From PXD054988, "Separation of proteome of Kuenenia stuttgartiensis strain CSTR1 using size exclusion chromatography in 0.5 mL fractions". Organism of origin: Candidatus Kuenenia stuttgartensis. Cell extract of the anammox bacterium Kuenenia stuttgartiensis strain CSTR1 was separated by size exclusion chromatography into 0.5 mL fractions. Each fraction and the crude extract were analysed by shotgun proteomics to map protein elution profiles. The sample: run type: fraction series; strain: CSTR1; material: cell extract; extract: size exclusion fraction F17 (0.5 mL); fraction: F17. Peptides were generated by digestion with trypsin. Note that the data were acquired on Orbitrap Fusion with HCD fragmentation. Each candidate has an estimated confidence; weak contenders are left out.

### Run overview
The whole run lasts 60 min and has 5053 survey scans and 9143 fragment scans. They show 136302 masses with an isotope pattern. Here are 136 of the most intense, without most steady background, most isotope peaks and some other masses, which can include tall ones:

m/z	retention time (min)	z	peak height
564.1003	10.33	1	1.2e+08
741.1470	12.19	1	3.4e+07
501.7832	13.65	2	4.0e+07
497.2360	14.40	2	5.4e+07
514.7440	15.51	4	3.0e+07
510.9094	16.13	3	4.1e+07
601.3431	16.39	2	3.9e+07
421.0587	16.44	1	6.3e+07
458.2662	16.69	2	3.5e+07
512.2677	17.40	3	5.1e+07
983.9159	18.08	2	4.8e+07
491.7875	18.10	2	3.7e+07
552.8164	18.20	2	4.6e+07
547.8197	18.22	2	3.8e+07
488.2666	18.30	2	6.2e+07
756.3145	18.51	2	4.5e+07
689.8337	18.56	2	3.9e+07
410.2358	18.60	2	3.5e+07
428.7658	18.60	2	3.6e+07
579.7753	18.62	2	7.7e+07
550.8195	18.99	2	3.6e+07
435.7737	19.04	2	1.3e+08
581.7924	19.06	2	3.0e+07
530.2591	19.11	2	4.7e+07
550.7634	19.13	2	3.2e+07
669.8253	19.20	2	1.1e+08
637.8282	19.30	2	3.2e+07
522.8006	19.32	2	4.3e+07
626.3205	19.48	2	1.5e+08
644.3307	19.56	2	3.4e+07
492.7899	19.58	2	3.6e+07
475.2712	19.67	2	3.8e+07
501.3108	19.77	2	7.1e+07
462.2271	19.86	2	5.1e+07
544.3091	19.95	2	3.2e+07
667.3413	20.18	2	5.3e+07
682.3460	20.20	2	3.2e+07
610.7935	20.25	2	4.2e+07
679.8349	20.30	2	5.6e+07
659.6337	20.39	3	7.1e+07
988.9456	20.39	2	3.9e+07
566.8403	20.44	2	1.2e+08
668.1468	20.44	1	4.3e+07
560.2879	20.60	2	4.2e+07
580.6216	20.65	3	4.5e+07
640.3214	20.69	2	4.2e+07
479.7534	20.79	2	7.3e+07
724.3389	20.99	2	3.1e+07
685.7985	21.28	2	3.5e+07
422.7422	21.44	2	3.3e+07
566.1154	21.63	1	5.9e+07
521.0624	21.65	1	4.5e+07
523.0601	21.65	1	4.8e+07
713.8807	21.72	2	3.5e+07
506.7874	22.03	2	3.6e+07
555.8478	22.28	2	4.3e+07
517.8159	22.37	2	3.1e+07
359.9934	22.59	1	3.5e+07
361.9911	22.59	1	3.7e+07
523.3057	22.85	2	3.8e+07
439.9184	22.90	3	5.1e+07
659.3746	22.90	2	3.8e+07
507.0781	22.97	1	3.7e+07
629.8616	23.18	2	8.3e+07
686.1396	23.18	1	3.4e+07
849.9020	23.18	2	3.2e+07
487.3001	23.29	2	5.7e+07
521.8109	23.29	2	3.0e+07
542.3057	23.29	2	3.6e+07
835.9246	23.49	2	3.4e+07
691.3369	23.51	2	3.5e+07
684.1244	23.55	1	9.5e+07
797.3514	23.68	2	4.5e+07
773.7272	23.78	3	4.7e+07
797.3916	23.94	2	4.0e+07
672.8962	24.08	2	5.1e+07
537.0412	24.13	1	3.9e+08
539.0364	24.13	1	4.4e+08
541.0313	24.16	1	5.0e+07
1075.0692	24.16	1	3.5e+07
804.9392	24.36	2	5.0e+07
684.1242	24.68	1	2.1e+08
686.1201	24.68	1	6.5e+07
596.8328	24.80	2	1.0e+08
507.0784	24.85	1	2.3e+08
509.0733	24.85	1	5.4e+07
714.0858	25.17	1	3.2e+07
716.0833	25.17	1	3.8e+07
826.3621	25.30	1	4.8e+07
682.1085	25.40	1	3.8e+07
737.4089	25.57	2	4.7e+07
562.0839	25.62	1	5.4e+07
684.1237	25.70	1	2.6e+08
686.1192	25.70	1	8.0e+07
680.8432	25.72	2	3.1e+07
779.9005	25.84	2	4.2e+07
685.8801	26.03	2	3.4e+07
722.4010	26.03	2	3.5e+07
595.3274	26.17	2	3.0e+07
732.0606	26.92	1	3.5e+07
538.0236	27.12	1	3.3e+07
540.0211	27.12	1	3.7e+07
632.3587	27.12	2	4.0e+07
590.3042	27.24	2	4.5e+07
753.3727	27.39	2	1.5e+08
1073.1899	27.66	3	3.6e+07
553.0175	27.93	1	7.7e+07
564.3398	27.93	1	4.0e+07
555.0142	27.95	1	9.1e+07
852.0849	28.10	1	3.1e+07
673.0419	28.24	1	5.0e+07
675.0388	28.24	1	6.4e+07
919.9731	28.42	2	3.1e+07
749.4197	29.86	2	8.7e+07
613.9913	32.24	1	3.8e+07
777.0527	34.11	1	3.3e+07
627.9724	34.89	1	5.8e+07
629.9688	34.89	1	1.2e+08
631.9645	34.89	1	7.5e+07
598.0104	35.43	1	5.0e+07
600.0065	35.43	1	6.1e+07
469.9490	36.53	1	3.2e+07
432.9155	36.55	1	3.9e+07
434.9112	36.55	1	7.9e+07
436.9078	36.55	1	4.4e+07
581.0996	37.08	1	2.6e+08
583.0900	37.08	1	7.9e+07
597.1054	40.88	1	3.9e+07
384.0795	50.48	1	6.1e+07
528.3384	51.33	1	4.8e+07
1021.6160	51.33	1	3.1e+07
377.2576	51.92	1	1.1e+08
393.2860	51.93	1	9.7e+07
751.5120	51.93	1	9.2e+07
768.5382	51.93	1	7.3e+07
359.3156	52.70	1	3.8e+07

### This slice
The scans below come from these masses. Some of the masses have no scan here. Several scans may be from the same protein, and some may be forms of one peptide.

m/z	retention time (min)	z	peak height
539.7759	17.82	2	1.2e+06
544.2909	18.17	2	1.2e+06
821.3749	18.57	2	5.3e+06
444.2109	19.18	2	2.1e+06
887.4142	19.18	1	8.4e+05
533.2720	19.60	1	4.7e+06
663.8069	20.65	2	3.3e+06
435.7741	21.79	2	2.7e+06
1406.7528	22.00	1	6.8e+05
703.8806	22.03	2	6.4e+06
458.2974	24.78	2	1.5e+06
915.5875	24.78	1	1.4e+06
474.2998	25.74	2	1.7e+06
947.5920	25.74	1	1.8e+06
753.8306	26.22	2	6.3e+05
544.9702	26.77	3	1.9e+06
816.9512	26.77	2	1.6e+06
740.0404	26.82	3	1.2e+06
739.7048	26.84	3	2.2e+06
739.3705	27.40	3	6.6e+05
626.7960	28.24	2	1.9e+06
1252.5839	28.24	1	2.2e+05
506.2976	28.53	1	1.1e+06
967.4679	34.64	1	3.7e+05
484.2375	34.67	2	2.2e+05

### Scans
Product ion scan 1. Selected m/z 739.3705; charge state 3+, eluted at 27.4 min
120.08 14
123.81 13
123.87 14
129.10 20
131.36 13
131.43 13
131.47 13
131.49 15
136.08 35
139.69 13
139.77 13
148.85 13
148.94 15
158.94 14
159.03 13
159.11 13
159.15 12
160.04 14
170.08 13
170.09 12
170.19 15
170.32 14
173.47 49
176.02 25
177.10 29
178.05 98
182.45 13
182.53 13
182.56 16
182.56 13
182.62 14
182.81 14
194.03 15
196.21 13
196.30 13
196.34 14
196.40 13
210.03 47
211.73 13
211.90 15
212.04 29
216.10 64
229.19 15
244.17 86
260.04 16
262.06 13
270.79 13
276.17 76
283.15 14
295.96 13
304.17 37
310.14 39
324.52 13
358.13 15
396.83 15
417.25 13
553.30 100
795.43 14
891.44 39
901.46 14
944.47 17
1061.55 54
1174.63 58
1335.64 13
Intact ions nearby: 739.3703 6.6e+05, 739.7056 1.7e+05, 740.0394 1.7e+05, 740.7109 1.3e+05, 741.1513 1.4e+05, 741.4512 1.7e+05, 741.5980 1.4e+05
Hits:
* TNLSEDEIDKYIEIPPDPK	0.85
* anything else	0.15
Annotation: y1-H2O = 129.10 | immonium Y = 136.08 | b2 = 216.10 | y2 = 244.17 | int PPD = 310.14 | y5 = 553.30 | y7 = 795.43 | y16++ = 944.47

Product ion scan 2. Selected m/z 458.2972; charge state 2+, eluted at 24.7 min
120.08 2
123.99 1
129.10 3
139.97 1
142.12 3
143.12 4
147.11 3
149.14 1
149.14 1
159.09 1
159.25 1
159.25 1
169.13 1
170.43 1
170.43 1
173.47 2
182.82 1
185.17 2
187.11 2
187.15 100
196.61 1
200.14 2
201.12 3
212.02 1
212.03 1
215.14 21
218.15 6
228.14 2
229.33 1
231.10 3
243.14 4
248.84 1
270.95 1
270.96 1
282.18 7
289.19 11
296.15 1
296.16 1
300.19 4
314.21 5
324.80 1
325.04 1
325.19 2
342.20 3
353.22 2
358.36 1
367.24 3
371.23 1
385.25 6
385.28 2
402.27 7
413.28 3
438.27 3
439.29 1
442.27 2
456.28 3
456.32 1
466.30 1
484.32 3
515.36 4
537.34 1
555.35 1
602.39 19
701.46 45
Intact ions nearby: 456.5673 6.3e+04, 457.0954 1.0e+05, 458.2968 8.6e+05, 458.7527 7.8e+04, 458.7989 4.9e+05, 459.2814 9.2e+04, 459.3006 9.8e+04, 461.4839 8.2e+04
Hits:
* TIVSLLAAK	0.99
Annotation: y1-H2O = 129.10 | y1 = 147.11 | int VS = 187.11 | a2 = 187.15 | y2-H2O = 200.14 | y2-NH3 = 201.12 | b2 = 215.14 | y2 = 218.15 | int IVS-H2O = 282.18 | y3 = 289.19 | int IVS = 300.19 | b3 = 314.21 | y4-NH3 = 385.25 | y4 = 402.27 | int IVSL = 413.28 | y5 = 515.36 | y6 = 602.39 | y7 = 701.46

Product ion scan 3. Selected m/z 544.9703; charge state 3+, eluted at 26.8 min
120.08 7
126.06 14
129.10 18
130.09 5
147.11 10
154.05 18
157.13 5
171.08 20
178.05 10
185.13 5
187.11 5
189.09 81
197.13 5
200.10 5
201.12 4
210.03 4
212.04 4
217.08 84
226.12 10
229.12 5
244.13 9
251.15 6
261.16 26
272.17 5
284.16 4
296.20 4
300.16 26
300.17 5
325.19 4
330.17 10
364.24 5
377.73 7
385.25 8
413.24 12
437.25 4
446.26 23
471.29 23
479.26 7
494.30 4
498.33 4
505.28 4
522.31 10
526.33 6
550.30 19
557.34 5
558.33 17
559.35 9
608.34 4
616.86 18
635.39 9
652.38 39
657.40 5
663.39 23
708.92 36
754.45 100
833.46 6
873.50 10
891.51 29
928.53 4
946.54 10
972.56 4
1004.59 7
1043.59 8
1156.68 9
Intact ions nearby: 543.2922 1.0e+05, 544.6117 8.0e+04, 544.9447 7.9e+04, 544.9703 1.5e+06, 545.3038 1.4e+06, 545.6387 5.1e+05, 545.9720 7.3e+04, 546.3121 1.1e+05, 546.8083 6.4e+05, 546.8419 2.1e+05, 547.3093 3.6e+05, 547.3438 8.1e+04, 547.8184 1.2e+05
Hits:
* SELADLLHPVSPINK	0.99
Annotation: y1-H2O = 129.10 | y1-NH3 = 130.09 | y1 = 147.11 | int LA-CO = 157.13 | int LA = 185.13 | int VS = 187.11 | a2 = 189.09 | int PV = 197.13 | int DL-CO = 201.12 | b2 = 217.08 | int DL = 229.12 | y2-NH3 = 244.13 | int LH = 251.15 | y2 = 261.16 | int PVS = 284.16 | int LAD = 300.16 | int PIN = 325.19 | b3 = 330.17 | int LLH = 364.24 | y7++ = 377.73 | int LADL = 413.24 | y8-H2O++ = 437.25 | y8++ = 446.26 | y4 = 471.29 | int DLLH = 479.26 | int PVSPI = 494.30 | y5 = 558.33 | y10++ = 559.35 | y11-NH3++ = 608.34 | y11++ = 616.86 | y12++ = 652.38 | y6 = 657.40 | y13++ = 708.92 | y7 = 754.45 | y8-H2O = 873.50 | y8 = 891.51 | y9 = 1004.59

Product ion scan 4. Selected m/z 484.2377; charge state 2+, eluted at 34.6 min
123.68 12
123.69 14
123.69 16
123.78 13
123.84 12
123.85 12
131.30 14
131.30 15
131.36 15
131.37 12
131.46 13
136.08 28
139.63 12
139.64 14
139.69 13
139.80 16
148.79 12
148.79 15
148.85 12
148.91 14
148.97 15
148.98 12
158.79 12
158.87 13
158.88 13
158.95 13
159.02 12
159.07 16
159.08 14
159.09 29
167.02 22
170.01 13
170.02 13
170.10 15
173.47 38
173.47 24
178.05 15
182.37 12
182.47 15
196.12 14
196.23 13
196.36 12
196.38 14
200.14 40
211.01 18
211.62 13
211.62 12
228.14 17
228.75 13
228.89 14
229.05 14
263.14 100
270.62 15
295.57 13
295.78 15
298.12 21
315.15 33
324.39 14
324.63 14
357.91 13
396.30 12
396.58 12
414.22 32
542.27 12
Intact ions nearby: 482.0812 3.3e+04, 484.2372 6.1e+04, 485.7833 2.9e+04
Hits:
* NLWQYPF	0.85
* anything else	0.15
Annotation: immonium Y = 136.08 | immonium W = 159.09 | a2 = 200.14 | b2 = 228.14 | y2 = 263.14 | b3 = 414.22 | b4 = 542.27

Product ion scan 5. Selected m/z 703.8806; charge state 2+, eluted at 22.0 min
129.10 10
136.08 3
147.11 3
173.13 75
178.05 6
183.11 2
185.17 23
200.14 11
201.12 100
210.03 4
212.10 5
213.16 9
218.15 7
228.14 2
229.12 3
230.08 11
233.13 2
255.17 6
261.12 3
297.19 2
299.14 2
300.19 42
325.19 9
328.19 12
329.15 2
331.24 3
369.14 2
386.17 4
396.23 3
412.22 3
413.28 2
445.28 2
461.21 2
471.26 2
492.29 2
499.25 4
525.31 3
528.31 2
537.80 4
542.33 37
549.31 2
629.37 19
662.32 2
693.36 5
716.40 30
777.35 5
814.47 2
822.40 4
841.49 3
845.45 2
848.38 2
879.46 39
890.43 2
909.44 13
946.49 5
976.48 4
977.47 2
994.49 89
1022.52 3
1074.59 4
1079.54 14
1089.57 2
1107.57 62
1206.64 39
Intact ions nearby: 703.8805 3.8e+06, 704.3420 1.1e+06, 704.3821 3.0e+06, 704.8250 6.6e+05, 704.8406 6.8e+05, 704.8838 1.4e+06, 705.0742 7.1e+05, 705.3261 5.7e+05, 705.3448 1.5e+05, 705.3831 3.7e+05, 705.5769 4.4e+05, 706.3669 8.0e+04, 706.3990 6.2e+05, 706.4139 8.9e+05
Hits:
* TVVIDYSSPNIAK	0.99
Annotation: y1-H2O = 129.10 | immonium Y = 136.08 | y1 = 147.11 | a2 = 173.13 | b2-H2O = 183.11 | int VI-CO = 185.17 | y2-H2O = 200.14 | b2 = 201.12 | int PN = 212.10 | int VI = 213.16 | y2 = 218.15 | int NI = 228.14 | int ID = 229.12 | int SPN = 299.14 | b3 = 300.19 | int PNI = 325.19 | int VID = 328.19 | y3 = 331.24 | int SSPN = 386.17 | int PNIA = 396.23 | int SPNI = 412.22 | b4 = 413.28 | y4 = 445.28 | y5-NH3 = 525.31 | b5 = 528.31 | y5 = 542.33 | y6 = 629.37 | y7 = 716.40 | y8 = 879.46 | y9-H2O = 976.48 | y9-NH3 = 977.47 | y9 = 994.49 | y10-H2O = 1089.57 | y10 = 1107.57 | y11 = 1206.64

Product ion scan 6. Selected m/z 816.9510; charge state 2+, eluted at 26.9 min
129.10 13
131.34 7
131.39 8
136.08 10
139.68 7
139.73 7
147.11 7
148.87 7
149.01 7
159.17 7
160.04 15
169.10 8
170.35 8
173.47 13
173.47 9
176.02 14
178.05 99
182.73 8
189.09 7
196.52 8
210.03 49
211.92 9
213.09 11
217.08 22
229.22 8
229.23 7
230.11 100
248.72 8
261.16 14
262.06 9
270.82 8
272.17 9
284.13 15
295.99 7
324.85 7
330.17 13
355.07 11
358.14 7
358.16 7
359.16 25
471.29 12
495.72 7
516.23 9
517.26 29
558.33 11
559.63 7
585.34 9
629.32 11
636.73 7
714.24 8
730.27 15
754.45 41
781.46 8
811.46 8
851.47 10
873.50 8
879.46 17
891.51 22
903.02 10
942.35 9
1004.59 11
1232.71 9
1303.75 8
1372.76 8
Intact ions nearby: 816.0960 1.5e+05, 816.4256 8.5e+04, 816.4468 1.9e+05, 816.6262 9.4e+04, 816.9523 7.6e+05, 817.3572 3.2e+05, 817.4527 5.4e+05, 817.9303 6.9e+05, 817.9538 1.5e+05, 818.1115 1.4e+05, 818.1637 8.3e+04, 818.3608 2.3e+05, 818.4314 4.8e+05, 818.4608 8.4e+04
Same neutral mass as scan 3, at another charge and at about the same time. Shared peaks include that scan's b3, y1, y2, y4, y5, y7, y8 and y9.
Hits:
* SELADLLHPVSPINK	0.99
Annotation: y1-H2O = 129.10 | y1 = 147.11 | a2 = 189.09 | b2 = 217.08 | y2 = 261.16 | b3 = 330.17 | y4 = 471.29 | b5 = 516.23 | y5 = 558.33 | b6 = 629.32 | y7 = 754.45 | a8 = 851.47 | y8-H2O = 873.50 | b8 = 879.46 | y8 = 891.51 | y9 = 1004.59 | y11 = 1232.71 | y12 = 1303.75 | b13 = 1372.76

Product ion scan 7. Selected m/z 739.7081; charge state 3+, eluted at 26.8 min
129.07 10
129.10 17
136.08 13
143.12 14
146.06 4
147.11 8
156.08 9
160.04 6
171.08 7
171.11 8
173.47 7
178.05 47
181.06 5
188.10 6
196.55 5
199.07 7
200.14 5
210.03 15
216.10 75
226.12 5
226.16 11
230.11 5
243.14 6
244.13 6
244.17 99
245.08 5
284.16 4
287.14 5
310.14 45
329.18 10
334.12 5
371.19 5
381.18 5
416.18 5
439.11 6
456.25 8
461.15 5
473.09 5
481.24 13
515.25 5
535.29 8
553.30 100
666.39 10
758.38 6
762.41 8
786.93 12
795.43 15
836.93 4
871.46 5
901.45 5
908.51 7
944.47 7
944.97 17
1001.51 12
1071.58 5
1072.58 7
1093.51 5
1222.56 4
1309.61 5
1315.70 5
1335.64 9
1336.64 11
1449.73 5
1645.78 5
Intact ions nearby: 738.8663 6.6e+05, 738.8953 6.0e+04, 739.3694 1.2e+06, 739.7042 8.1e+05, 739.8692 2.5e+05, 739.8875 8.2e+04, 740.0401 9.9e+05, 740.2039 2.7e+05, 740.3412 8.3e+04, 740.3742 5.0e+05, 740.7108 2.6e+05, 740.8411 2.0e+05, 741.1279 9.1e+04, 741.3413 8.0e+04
Hits:
* TNLSEDEIDKYIEIPPDPK at M+1	0.99
Annotation: y1-H2O = 129.10 | immonium Y = 136.08 | y1 = 147.11 | a2 = 188.10 | b2-NH3 = 199.07 | b2 = 216.10 | y2-H2O = 226.16 | int EI = 243.14 | int DK = 244.13 | y2 = 244.17 | int ED = 245.08 | int PPD = 310.14 | b3 = 329.18 | y4 = 456.25 | int SEDE = 461.15 | y5-H2O = 535.29 | y5 = 553.30 | y6 = 666.39 | y7 = 795.43 | y8 = 908.51 | y16++ = 944.47 | y16++ isotope = 944.97 | y9 = 1071.58 | y9 isotope = 1072.58

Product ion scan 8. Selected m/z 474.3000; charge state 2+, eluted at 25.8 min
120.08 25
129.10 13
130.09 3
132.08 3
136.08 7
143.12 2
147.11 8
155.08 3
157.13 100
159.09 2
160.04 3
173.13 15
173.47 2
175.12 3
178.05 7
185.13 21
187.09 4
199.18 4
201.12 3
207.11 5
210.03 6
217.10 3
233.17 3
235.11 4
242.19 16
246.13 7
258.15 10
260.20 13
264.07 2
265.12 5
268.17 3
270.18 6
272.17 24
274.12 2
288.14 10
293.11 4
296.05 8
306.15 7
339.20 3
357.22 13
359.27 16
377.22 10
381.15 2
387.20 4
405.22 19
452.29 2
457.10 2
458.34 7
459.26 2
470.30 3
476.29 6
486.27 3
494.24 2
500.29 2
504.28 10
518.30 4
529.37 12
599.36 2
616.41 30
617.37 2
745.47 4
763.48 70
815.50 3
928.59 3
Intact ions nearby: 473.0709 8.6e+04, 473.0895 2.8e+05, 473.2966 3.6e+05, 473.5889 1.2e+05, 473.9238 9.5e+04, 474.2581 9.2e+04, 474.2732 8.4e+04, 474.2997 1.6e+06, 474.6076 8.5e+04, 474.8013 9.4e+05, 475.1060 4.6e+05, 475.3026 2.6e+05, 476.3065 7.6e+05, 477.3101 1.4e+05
Hits:
* AIFSAVVLK	0.99
Annotation: immonium F = 120.08 | y1-H2O = 129.10 | y1-NH3 = 130.09 | y1 = 147.11 | a2 = 157.13 | b2 = 185.13 | int FS-CO = 207.11 | int FS-H2O = 217.10 | int FS = 235.11 | y2-H2O = 242.19 | int SAV = 258.15 | y2 = 260.20 | int AVV = 270.18 | int FSA-H2O = 288.14 | int FSA = 306.15 | int SAVV = 357.22 | y3 = 359.27 | int FSAV = 405.22 | y4 = 458.34 | y5 = 529.37 | y6 = 616.41 | y7-H2O = 745.47 | y7 = 763.48

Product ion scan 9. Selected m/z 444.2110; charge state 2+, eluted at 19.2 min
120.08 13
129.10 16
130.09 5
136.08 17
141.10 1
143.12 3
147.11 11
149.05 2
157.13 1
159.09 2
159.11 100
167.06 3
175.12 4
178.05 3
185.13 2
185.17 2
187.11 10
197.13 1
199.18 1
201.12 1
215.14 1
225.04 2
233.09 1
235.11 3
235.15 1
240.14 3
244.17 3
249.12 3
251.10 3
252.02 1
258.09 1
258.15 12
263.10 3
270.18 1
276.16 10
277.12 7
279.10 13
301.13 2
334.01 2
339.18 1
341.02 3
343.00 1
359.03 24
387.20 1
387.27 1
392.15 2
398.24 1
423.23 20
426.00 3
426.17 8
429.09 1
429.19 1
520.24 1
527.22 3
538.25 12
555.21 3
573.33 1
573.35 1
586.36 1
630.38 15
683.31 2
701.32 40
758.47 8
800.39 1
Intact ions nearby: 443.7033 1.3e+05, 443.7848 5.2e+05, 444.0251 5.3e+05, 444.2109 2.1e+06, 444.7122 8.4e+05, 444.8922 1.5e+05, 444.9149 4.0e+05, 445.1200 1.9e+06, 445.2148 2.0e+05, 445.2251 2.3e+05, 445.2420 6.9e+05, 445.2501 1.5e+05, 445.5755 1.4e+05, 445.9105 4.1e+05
Hits:
* SVYDFEK	0.98
Annotation: immonium F = 120.08 | y1-H2O = 129.10 | y1-NH3 = 130.09 | immonium Y = 136.08 | y1 = 147.11 | a2 = 159.11 | b2 = 187.11 | int DF-CO = 235.11 | int FE-CO = 249.12 | int YD-CO = 251.10 | y2-H2O = 258.15 | int DF = 263.10 | y2 = 276.16 | int FE = 277.12 | int YD = 279.10 | int DFE = 392.15 | y3 = 423.23 | int YDF = 426.17 | y4-H2O = 520.24 | y4 = 538.25 | int YDFE = 555.21 | y5-H2O = 683.31 | y5 = 701.32 | y6 = 800.39

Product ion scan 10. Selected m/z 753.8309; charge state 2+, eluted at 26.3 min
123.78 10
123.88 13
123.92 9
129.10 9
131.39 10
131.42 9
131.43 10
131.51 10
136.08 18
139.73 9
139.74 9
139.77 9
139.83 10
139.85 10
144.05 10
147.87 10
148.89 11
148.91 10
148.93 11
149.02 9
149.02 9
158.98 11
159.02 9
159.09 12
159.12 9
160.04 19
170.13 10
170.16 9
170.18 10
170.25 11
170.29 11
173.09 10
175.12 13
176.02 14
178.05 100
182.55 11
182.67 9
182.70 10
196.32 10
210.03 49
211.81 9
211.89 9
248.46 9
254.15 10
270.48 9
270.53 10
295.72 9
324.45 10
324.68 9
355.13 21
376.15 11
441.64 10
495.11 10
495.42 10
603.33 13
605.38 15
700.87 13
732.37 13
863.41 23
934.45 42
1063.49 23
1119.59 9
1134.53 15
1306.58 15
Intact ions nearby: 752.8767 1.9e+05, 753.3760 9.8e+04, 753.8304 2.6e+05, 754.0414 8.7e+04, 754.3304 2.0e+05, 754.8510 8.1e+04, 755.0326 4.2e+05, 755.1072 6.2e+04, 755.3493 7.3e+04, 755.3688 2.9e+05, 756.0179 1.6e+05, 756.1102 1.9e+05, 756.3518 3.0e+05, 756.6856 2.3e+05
Hits:
* EAGDAEAMELWER	0.99
Annotation: a2 = 173.09 | y1 = 175.12 | b4-H2O = 355.13 | y4 = 603.33 | y5 = 732.37 | y6 = 863.41 | y7 = 934.45 | y8 = 1063.49 | y9 = 1134.53 | y11 = 1306.58

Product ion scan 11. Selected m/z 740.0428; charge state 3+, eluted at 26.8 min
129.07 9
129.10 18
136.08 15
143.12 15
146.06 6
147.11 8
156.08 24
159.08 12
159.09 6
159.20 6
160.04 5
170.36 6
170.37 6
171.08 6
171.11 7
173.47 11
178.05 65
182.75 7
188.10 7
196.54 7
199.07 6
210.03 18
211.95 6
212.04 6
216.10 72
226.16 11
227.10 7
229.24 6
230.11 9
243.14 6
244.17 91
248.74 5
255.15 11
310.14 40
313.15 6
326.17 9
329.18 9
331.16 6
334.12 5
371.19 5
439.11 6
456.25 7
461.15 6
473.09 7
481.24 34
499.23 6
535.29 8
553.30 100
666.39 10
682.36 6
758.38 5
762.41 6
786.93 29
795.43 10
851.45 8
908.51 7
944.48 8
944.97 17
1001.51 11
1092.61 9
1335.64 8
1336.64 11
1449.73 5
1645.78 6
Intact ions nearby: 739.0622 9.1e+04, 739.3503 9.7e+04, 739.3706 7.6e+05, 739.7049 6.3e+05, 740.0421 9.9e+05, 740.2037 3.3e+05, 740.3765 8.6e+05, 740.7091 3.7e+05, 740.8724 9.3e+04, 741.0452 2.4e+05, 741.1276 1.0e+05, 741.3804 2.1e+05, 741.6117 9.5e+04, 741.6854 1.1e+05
Hits:
* TNLSEDEIDKYIEIPPDPK at M+2	0.99
Annotation: y1-H2O = 129.10 | immonium Y = 136.08 | y1 = 147.11 | a2 = 188.10 | b2-NH3 = 199.07 | b2 = 216.10 | y2-H2O = 226.16 | int EI = 243.14 | y2 = 244.17 | int PPD = 310.14 | b3 = 329.18 | y4 = 456.25 | int SEDE = 461.15 | y5-H2O = 535.29 | y5 = 553.30 | y6 = 666.39 | y7 = 795.43 | y8 = 908.51 | y16++ = 944.48 | y16++ isotope = 944.97

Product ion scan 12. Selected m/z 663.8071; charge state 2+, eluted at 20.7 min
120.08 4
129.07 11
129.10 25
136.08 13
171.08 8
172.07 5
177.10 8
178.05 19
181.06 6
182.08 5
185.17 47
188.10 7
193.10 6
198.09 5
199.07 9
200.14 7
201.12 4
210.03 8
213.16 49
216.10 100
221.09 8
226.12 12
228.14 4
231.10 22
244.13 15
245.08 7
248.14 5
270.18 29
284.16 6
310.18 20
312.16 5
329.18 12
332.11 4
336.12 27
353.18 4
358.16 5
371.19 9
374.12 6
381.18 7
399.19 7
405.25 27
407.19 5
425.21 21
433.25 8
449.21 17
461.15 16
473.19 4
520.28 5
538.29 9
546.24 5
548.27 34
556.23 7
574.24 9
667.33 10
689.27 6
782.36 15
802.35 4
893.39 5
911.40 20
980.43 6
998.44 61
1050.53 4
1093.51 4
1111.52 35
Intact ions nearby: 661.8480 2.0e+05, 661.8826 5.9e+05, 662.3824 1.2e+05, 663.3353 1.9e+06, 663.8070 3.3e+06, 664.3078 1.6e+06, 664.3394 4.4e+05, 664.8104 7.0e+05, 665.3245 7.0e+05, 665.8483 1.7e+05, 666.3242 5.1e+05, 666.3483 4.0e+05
Hits:
* TNLSEDEIDKY	0.99
Annotation: immonium Y = 136.08 | y1 = 182.08 | a2 = 188.10 | b2-H2O = 198.09 | b2-NH3 = 199.07 | int NL-CO = 200.14 | int LS = 201.12 | b2 = 216.10 | int NL = 228.14 | int DK = 244.13 | int ED = 245.08 | y2 = 310.18 | b3-NH3 = 312.16 | b3 = 329.18 | int SED = 332.11 | int DEI = 358.16 | int EDE = 374.12 | b4-NH3 = 399.19 | y3-H2O = 407.19 | y3 = 425.21 | int SEDE = 461.15 | int DEID = 473.19 | y4-H2O = 520.28 | y4 = 538.29 | y5 = 667.33 | y6 = 782.36 | y7-H2O = 893.39 | y7 = 911.40 | y8-H2O = 980.43 | y8 = 998.44 | y9-H2O = 1093.51 | y9 = 1111.52

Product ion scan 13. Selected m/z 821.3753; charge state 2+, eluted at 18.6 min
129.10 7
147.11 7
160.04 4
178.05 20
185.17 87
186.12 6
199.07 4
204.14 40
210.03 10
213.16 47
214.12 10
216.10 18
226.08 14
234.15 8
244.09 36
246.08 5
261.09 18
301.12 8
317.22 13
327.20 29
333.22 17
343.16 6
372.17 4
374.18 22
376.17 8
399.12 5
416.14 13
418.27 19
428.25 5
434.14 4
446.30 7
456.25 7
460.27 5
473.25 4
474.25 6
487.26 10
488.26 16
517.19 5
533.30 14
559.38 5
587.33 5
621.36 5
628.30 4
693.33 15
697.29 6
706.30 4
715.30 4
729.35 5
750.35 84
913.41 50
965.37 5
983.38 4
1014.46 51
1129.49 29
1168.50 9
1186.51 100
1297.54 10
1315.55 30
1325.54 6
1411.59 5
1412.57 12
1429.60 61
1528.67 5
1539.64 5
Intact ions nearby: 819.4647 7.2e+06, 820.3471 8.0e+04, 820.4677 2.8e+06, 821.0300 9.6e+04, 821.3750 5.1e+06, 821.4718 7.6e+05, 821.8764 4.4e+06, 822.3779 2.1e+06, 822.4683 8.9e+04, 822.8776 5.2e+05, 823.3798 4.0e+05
Hits:
* IVNEGDTYGC[Carbamidomethyl]DTIGK	0.99
Annotation: y1-H2O = 129.10 | y1 = 147.11 | a2 = 185.17 | y2-H2O = 186.12 | y2 = 204.14 | b2 = 213.16 | int VN = 214.12 | int NE-CO = 216.10 | int NE-H2O = 226.08 | int NE = 244.09 | int NEG = 301.12 | y3 = 317.22 | b3 = 327.20 | int VNE = 343.16 | int NEGD = 416.14 | y4 = 418.27 | a4 = 428.25 | int GC[Carbamidomethyl]DT = 434.14 | b4 = 456.25 | y5 = 533.30 | b6 = 628.30 | y6 = 693.33 | y13-H2O++ = 706.30 | y13++ = 715.30 | b7 = 729.35 | y7 = 750.35 | y8 = 913.41 | y9 = 1014.46 | y10 = 1129.49 | y11-H2O = 1168.50 | y11 = 1186.51 | y12-H2O = 1297.54 | y12 = 1315.55 | b12 = 1325.54 | y13-H2O = 1411.59 | y13-NH3 = 1412.57 | y13 = 1429.60 | y14 = 1528.67

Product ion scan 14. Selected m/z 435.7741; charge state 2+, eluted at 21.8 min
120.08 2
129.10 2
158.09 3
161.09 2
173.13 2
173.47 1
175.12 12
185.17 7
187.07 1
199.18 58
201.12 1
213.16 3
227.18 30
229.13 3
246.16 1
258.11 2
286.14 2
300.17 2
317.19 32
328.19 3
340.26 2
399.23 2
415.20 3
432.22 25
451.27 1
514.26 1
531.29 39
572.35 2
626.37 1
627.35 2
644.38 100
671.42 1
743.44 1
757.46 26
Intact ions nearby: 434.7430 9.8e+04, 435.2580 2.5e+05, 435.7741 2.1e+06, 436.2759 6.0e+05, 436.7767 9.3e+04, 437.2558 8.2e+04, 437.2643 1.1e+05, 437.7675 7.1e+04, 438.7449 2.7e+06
Hits:
* ILLVDAAR	0.99
Annotation: y1-NH3 = 158.09 | y1 = 175.12 | int LV-CO = 185.17 | int DA = 187.07 | a2 = 199.18 | int LV = 213.16 | b2 = 227.18 | y2-NH3 = 229.13 | y2 = 246.16 | int DAA = 258.11 | int VDA = 286.14 | y3-NH3 = 300.17 | y3 = 317.19 | int LVD = 328.19 | b3 = 340.26 | int LVDA = 399.23 | y4-NH3 = 415.20 | y4 = 432.22 | y5-NH3 = 514.26 | y5 = 531.29 | y6-H2O = 626.37 | y6-NH3 = 627.35 | y6 = 644.38 | y7 = 757.46

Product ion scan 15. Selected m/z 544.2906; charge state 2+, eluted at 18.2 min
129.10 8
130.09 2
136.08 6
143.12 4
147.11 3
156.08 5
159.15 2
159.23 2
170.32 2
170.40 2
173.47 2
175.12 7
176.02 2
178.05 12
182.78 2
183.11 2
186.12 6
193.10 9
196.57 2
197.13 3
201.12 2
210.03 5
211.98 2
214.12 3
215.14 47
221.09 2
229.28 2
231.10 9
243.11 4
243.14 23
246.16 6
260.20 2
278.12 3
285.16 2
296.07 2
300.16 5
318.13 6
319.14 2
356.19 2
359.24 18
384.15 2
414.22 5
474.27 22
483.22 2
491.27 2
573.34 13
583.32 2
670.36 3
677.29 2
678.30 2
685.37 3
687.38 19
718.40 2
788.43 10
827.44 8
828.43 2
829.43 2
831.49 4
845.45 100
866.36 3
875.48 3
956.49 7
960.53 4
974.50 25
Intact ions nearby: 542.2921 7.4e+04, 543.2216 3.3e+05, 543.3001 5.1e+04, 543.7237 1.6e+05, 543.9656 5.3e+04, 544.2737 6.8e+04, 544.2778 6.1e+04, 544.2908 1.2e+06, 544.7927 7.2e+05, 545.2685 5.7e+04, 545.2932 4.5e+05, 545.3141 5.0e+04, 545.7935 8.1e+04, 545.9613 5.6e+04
Hits:
* LEGTNVDLAR	0.99
Annotation: y1 = 175.12 | int NV-CO = 186.12 | int NV = 214.12 | a2 = 215.14 | b2 = 243.14 | y2 = 246.16 | b3 = 300.16 | y3 = 359.24 | y8-H2O++ = 414.22 | y4 = 474.27 | y5 = 573.34 | y6-NH3 = 670.36 | y6 = 687.38 | y7 = 788.43 | y8-H2O = 827.44 | y8-NH3 = 828.43 | y8 = 845.45 | y9-H2O = 956.49 | y9 = 974.50

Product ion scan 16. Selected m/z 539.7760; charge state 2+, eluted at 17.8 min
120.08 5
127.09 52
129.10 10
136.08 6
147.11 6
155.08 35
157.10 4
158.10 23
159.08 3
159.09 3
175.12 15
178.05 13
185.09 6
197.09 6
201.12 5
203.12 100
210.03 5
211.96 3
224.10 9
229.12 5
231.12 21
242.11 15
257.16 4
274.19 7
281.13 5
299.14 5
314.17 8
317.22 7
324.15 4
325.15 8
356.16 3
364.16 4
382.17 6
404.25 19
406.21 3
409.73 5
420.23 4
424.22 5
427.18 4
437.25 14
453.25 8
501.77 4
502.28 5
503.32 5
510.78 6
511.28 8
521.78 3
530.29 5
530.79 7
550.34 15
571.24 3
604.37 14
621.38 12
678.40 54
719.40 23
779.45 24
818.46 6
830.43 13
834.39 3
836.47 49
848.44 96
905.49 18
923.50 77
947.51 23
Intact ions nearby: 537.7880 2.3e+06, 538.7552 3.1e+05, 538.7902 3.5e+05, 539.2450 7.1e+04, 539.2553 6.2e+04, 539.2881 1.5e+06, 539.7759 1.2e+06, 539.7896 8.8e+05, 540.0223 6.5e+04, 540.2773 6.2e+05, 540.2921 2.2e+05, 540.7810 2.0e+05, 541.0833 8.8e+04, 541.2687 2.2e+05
Hits:
* MVEDTVSGIK	0.99
Annotation: y1-H2O = 129.10 | y1 = 147.11 | a2 = 203.12 | b2 = 231.12 | y3 = 317.22 | y4 = 404.25 | y5 = 503.32 | y6 = 604.37 | y7 = 719.40 | y8-H2O = 830.43 | y8 = 848.44 | y9 = 947.51

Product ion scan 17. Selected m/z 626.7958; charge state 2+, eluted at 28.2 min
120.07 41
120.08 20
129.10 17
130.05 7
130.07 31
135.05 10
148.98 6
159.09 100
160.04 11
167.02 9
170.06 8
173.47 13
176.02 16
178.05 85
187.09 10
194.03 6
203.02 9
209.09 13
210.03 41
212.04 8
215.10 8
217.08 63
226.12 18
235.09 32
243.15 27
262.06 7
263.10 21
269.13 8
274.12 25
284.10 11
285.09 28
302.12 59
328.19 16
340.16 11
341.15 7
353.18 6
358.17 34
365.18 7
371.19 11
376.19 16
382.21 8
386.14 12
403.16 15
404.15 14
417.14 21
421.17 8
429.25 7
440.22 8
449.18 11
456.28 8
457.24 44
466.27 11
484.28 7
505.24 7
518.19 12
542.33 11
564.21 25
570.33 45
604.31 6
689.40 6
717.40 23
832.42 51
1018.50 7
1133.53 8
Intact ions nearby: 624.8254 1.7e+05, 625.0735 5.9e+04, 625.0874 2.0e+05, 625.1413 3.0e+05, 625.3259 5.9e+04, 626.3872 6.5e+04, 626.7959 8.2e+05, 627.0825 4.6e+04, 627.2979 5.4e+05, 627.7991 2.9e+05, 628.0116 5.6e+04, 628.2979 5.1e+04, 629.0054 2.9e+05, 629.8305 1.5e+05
Hits:
* NKDVIFDWDT	0.99
Annotation: y1 = 120.07 | immonium F = 120.08 | immonium W = 159.09 | int DV = 215.10 | y2-H2O = 217.08 | b2-NH3 = 226.12 | y2 = 235.09 | b2 = 243.15 | int FD = 263.10 | int DW-CO = 274.12 | int DW = 302.12 | int DVI = 328.19 | b3-H2O = 340.16 | b3-NH3 = 341.15 | b3 = 358.17 | int IFD = 376.19 | y3-H2O = 403.16 | int DWD = 417.14 | y3 = 421.17 | a4 = 429.25 | b4-NH3 = 440.22 | int FDW = 449.18 | int KDVI = 456.28 | b4 = 457.24 | y4-H2O = 518.19 | a5 = 542.33 | int FDWD = 564.21 | b5 = 570.33 | a6 = 689.40 | b6 = 717.40 | b7 = 832.42 | b8 = 1018.50 | b9 = 1133.53

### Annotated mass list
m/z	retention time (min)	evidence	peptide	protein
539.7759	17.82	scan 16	MVEDTVSGIK	argS
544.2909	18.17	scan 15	LEGTNVDLAR	sucC
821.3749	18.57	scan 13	IVNEGDTYGC[Carbamidomethyl]DTIGK	argS
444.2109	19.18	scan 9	SVYDFEK	argS
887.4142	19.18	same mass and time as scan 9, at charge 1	SVYDFEK	argS
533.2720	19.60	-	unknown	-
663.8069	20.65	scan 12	TNLSEDEIDKY	argS
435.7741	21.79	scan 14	ILLVDAAR	argS
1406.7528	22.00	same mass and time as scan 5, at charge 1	TVVIDYSSPNIAK	argS
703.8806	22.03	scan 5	TVVIDYSSPNIAK	argS
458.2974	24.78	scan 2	TIVSLLAAK	argS
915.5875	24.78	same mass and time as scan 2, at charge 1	TIVSLLAAK	argS
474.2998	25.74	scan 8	AIFSAVVLK	argS
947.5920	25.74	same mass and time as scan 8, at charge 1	AIFSAVVLK	argS
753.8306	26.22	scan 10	EAGDAEAMELWER	argS
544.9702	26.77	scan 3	SELADLLHPVSPINK	argS
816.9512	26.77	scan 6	SELADLLHPVSPINK	argS
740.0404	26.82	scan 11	TNLSEDEIDKYIEIPPDPK at M+2	argS
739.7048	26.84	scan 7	TNLSEDEIDKYIEIPPDPK at M+1	argS
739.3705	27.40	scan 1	TNLSEDEIDKYIEIPPDPK	argS
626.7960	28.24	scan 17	NKDVIFDWDT	argS
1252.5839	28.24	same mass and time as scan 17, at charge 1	NKDVIFDWDT	argS
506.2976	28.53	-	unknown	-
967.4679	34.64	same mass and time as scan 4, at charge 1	NLWQYPF	argS
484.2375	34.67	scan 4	NLWQYPF	argS

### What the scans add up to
- Scans 1, 2, 3, 4, 5, 6, 7, 8, 9, 10, 11, 12, 13, 14, 16 and 17: 13 peptides of Arginine--tRNA ligase (argS, Q1Q3W3, Kuenenia stuttgartiensis). These scans cover residues 8-35, 59-73, 88-96, 98-112, 115-127, 219-231, 263-272, 320-326, 429-438, 488-494 and 540-547 of its 565 residues.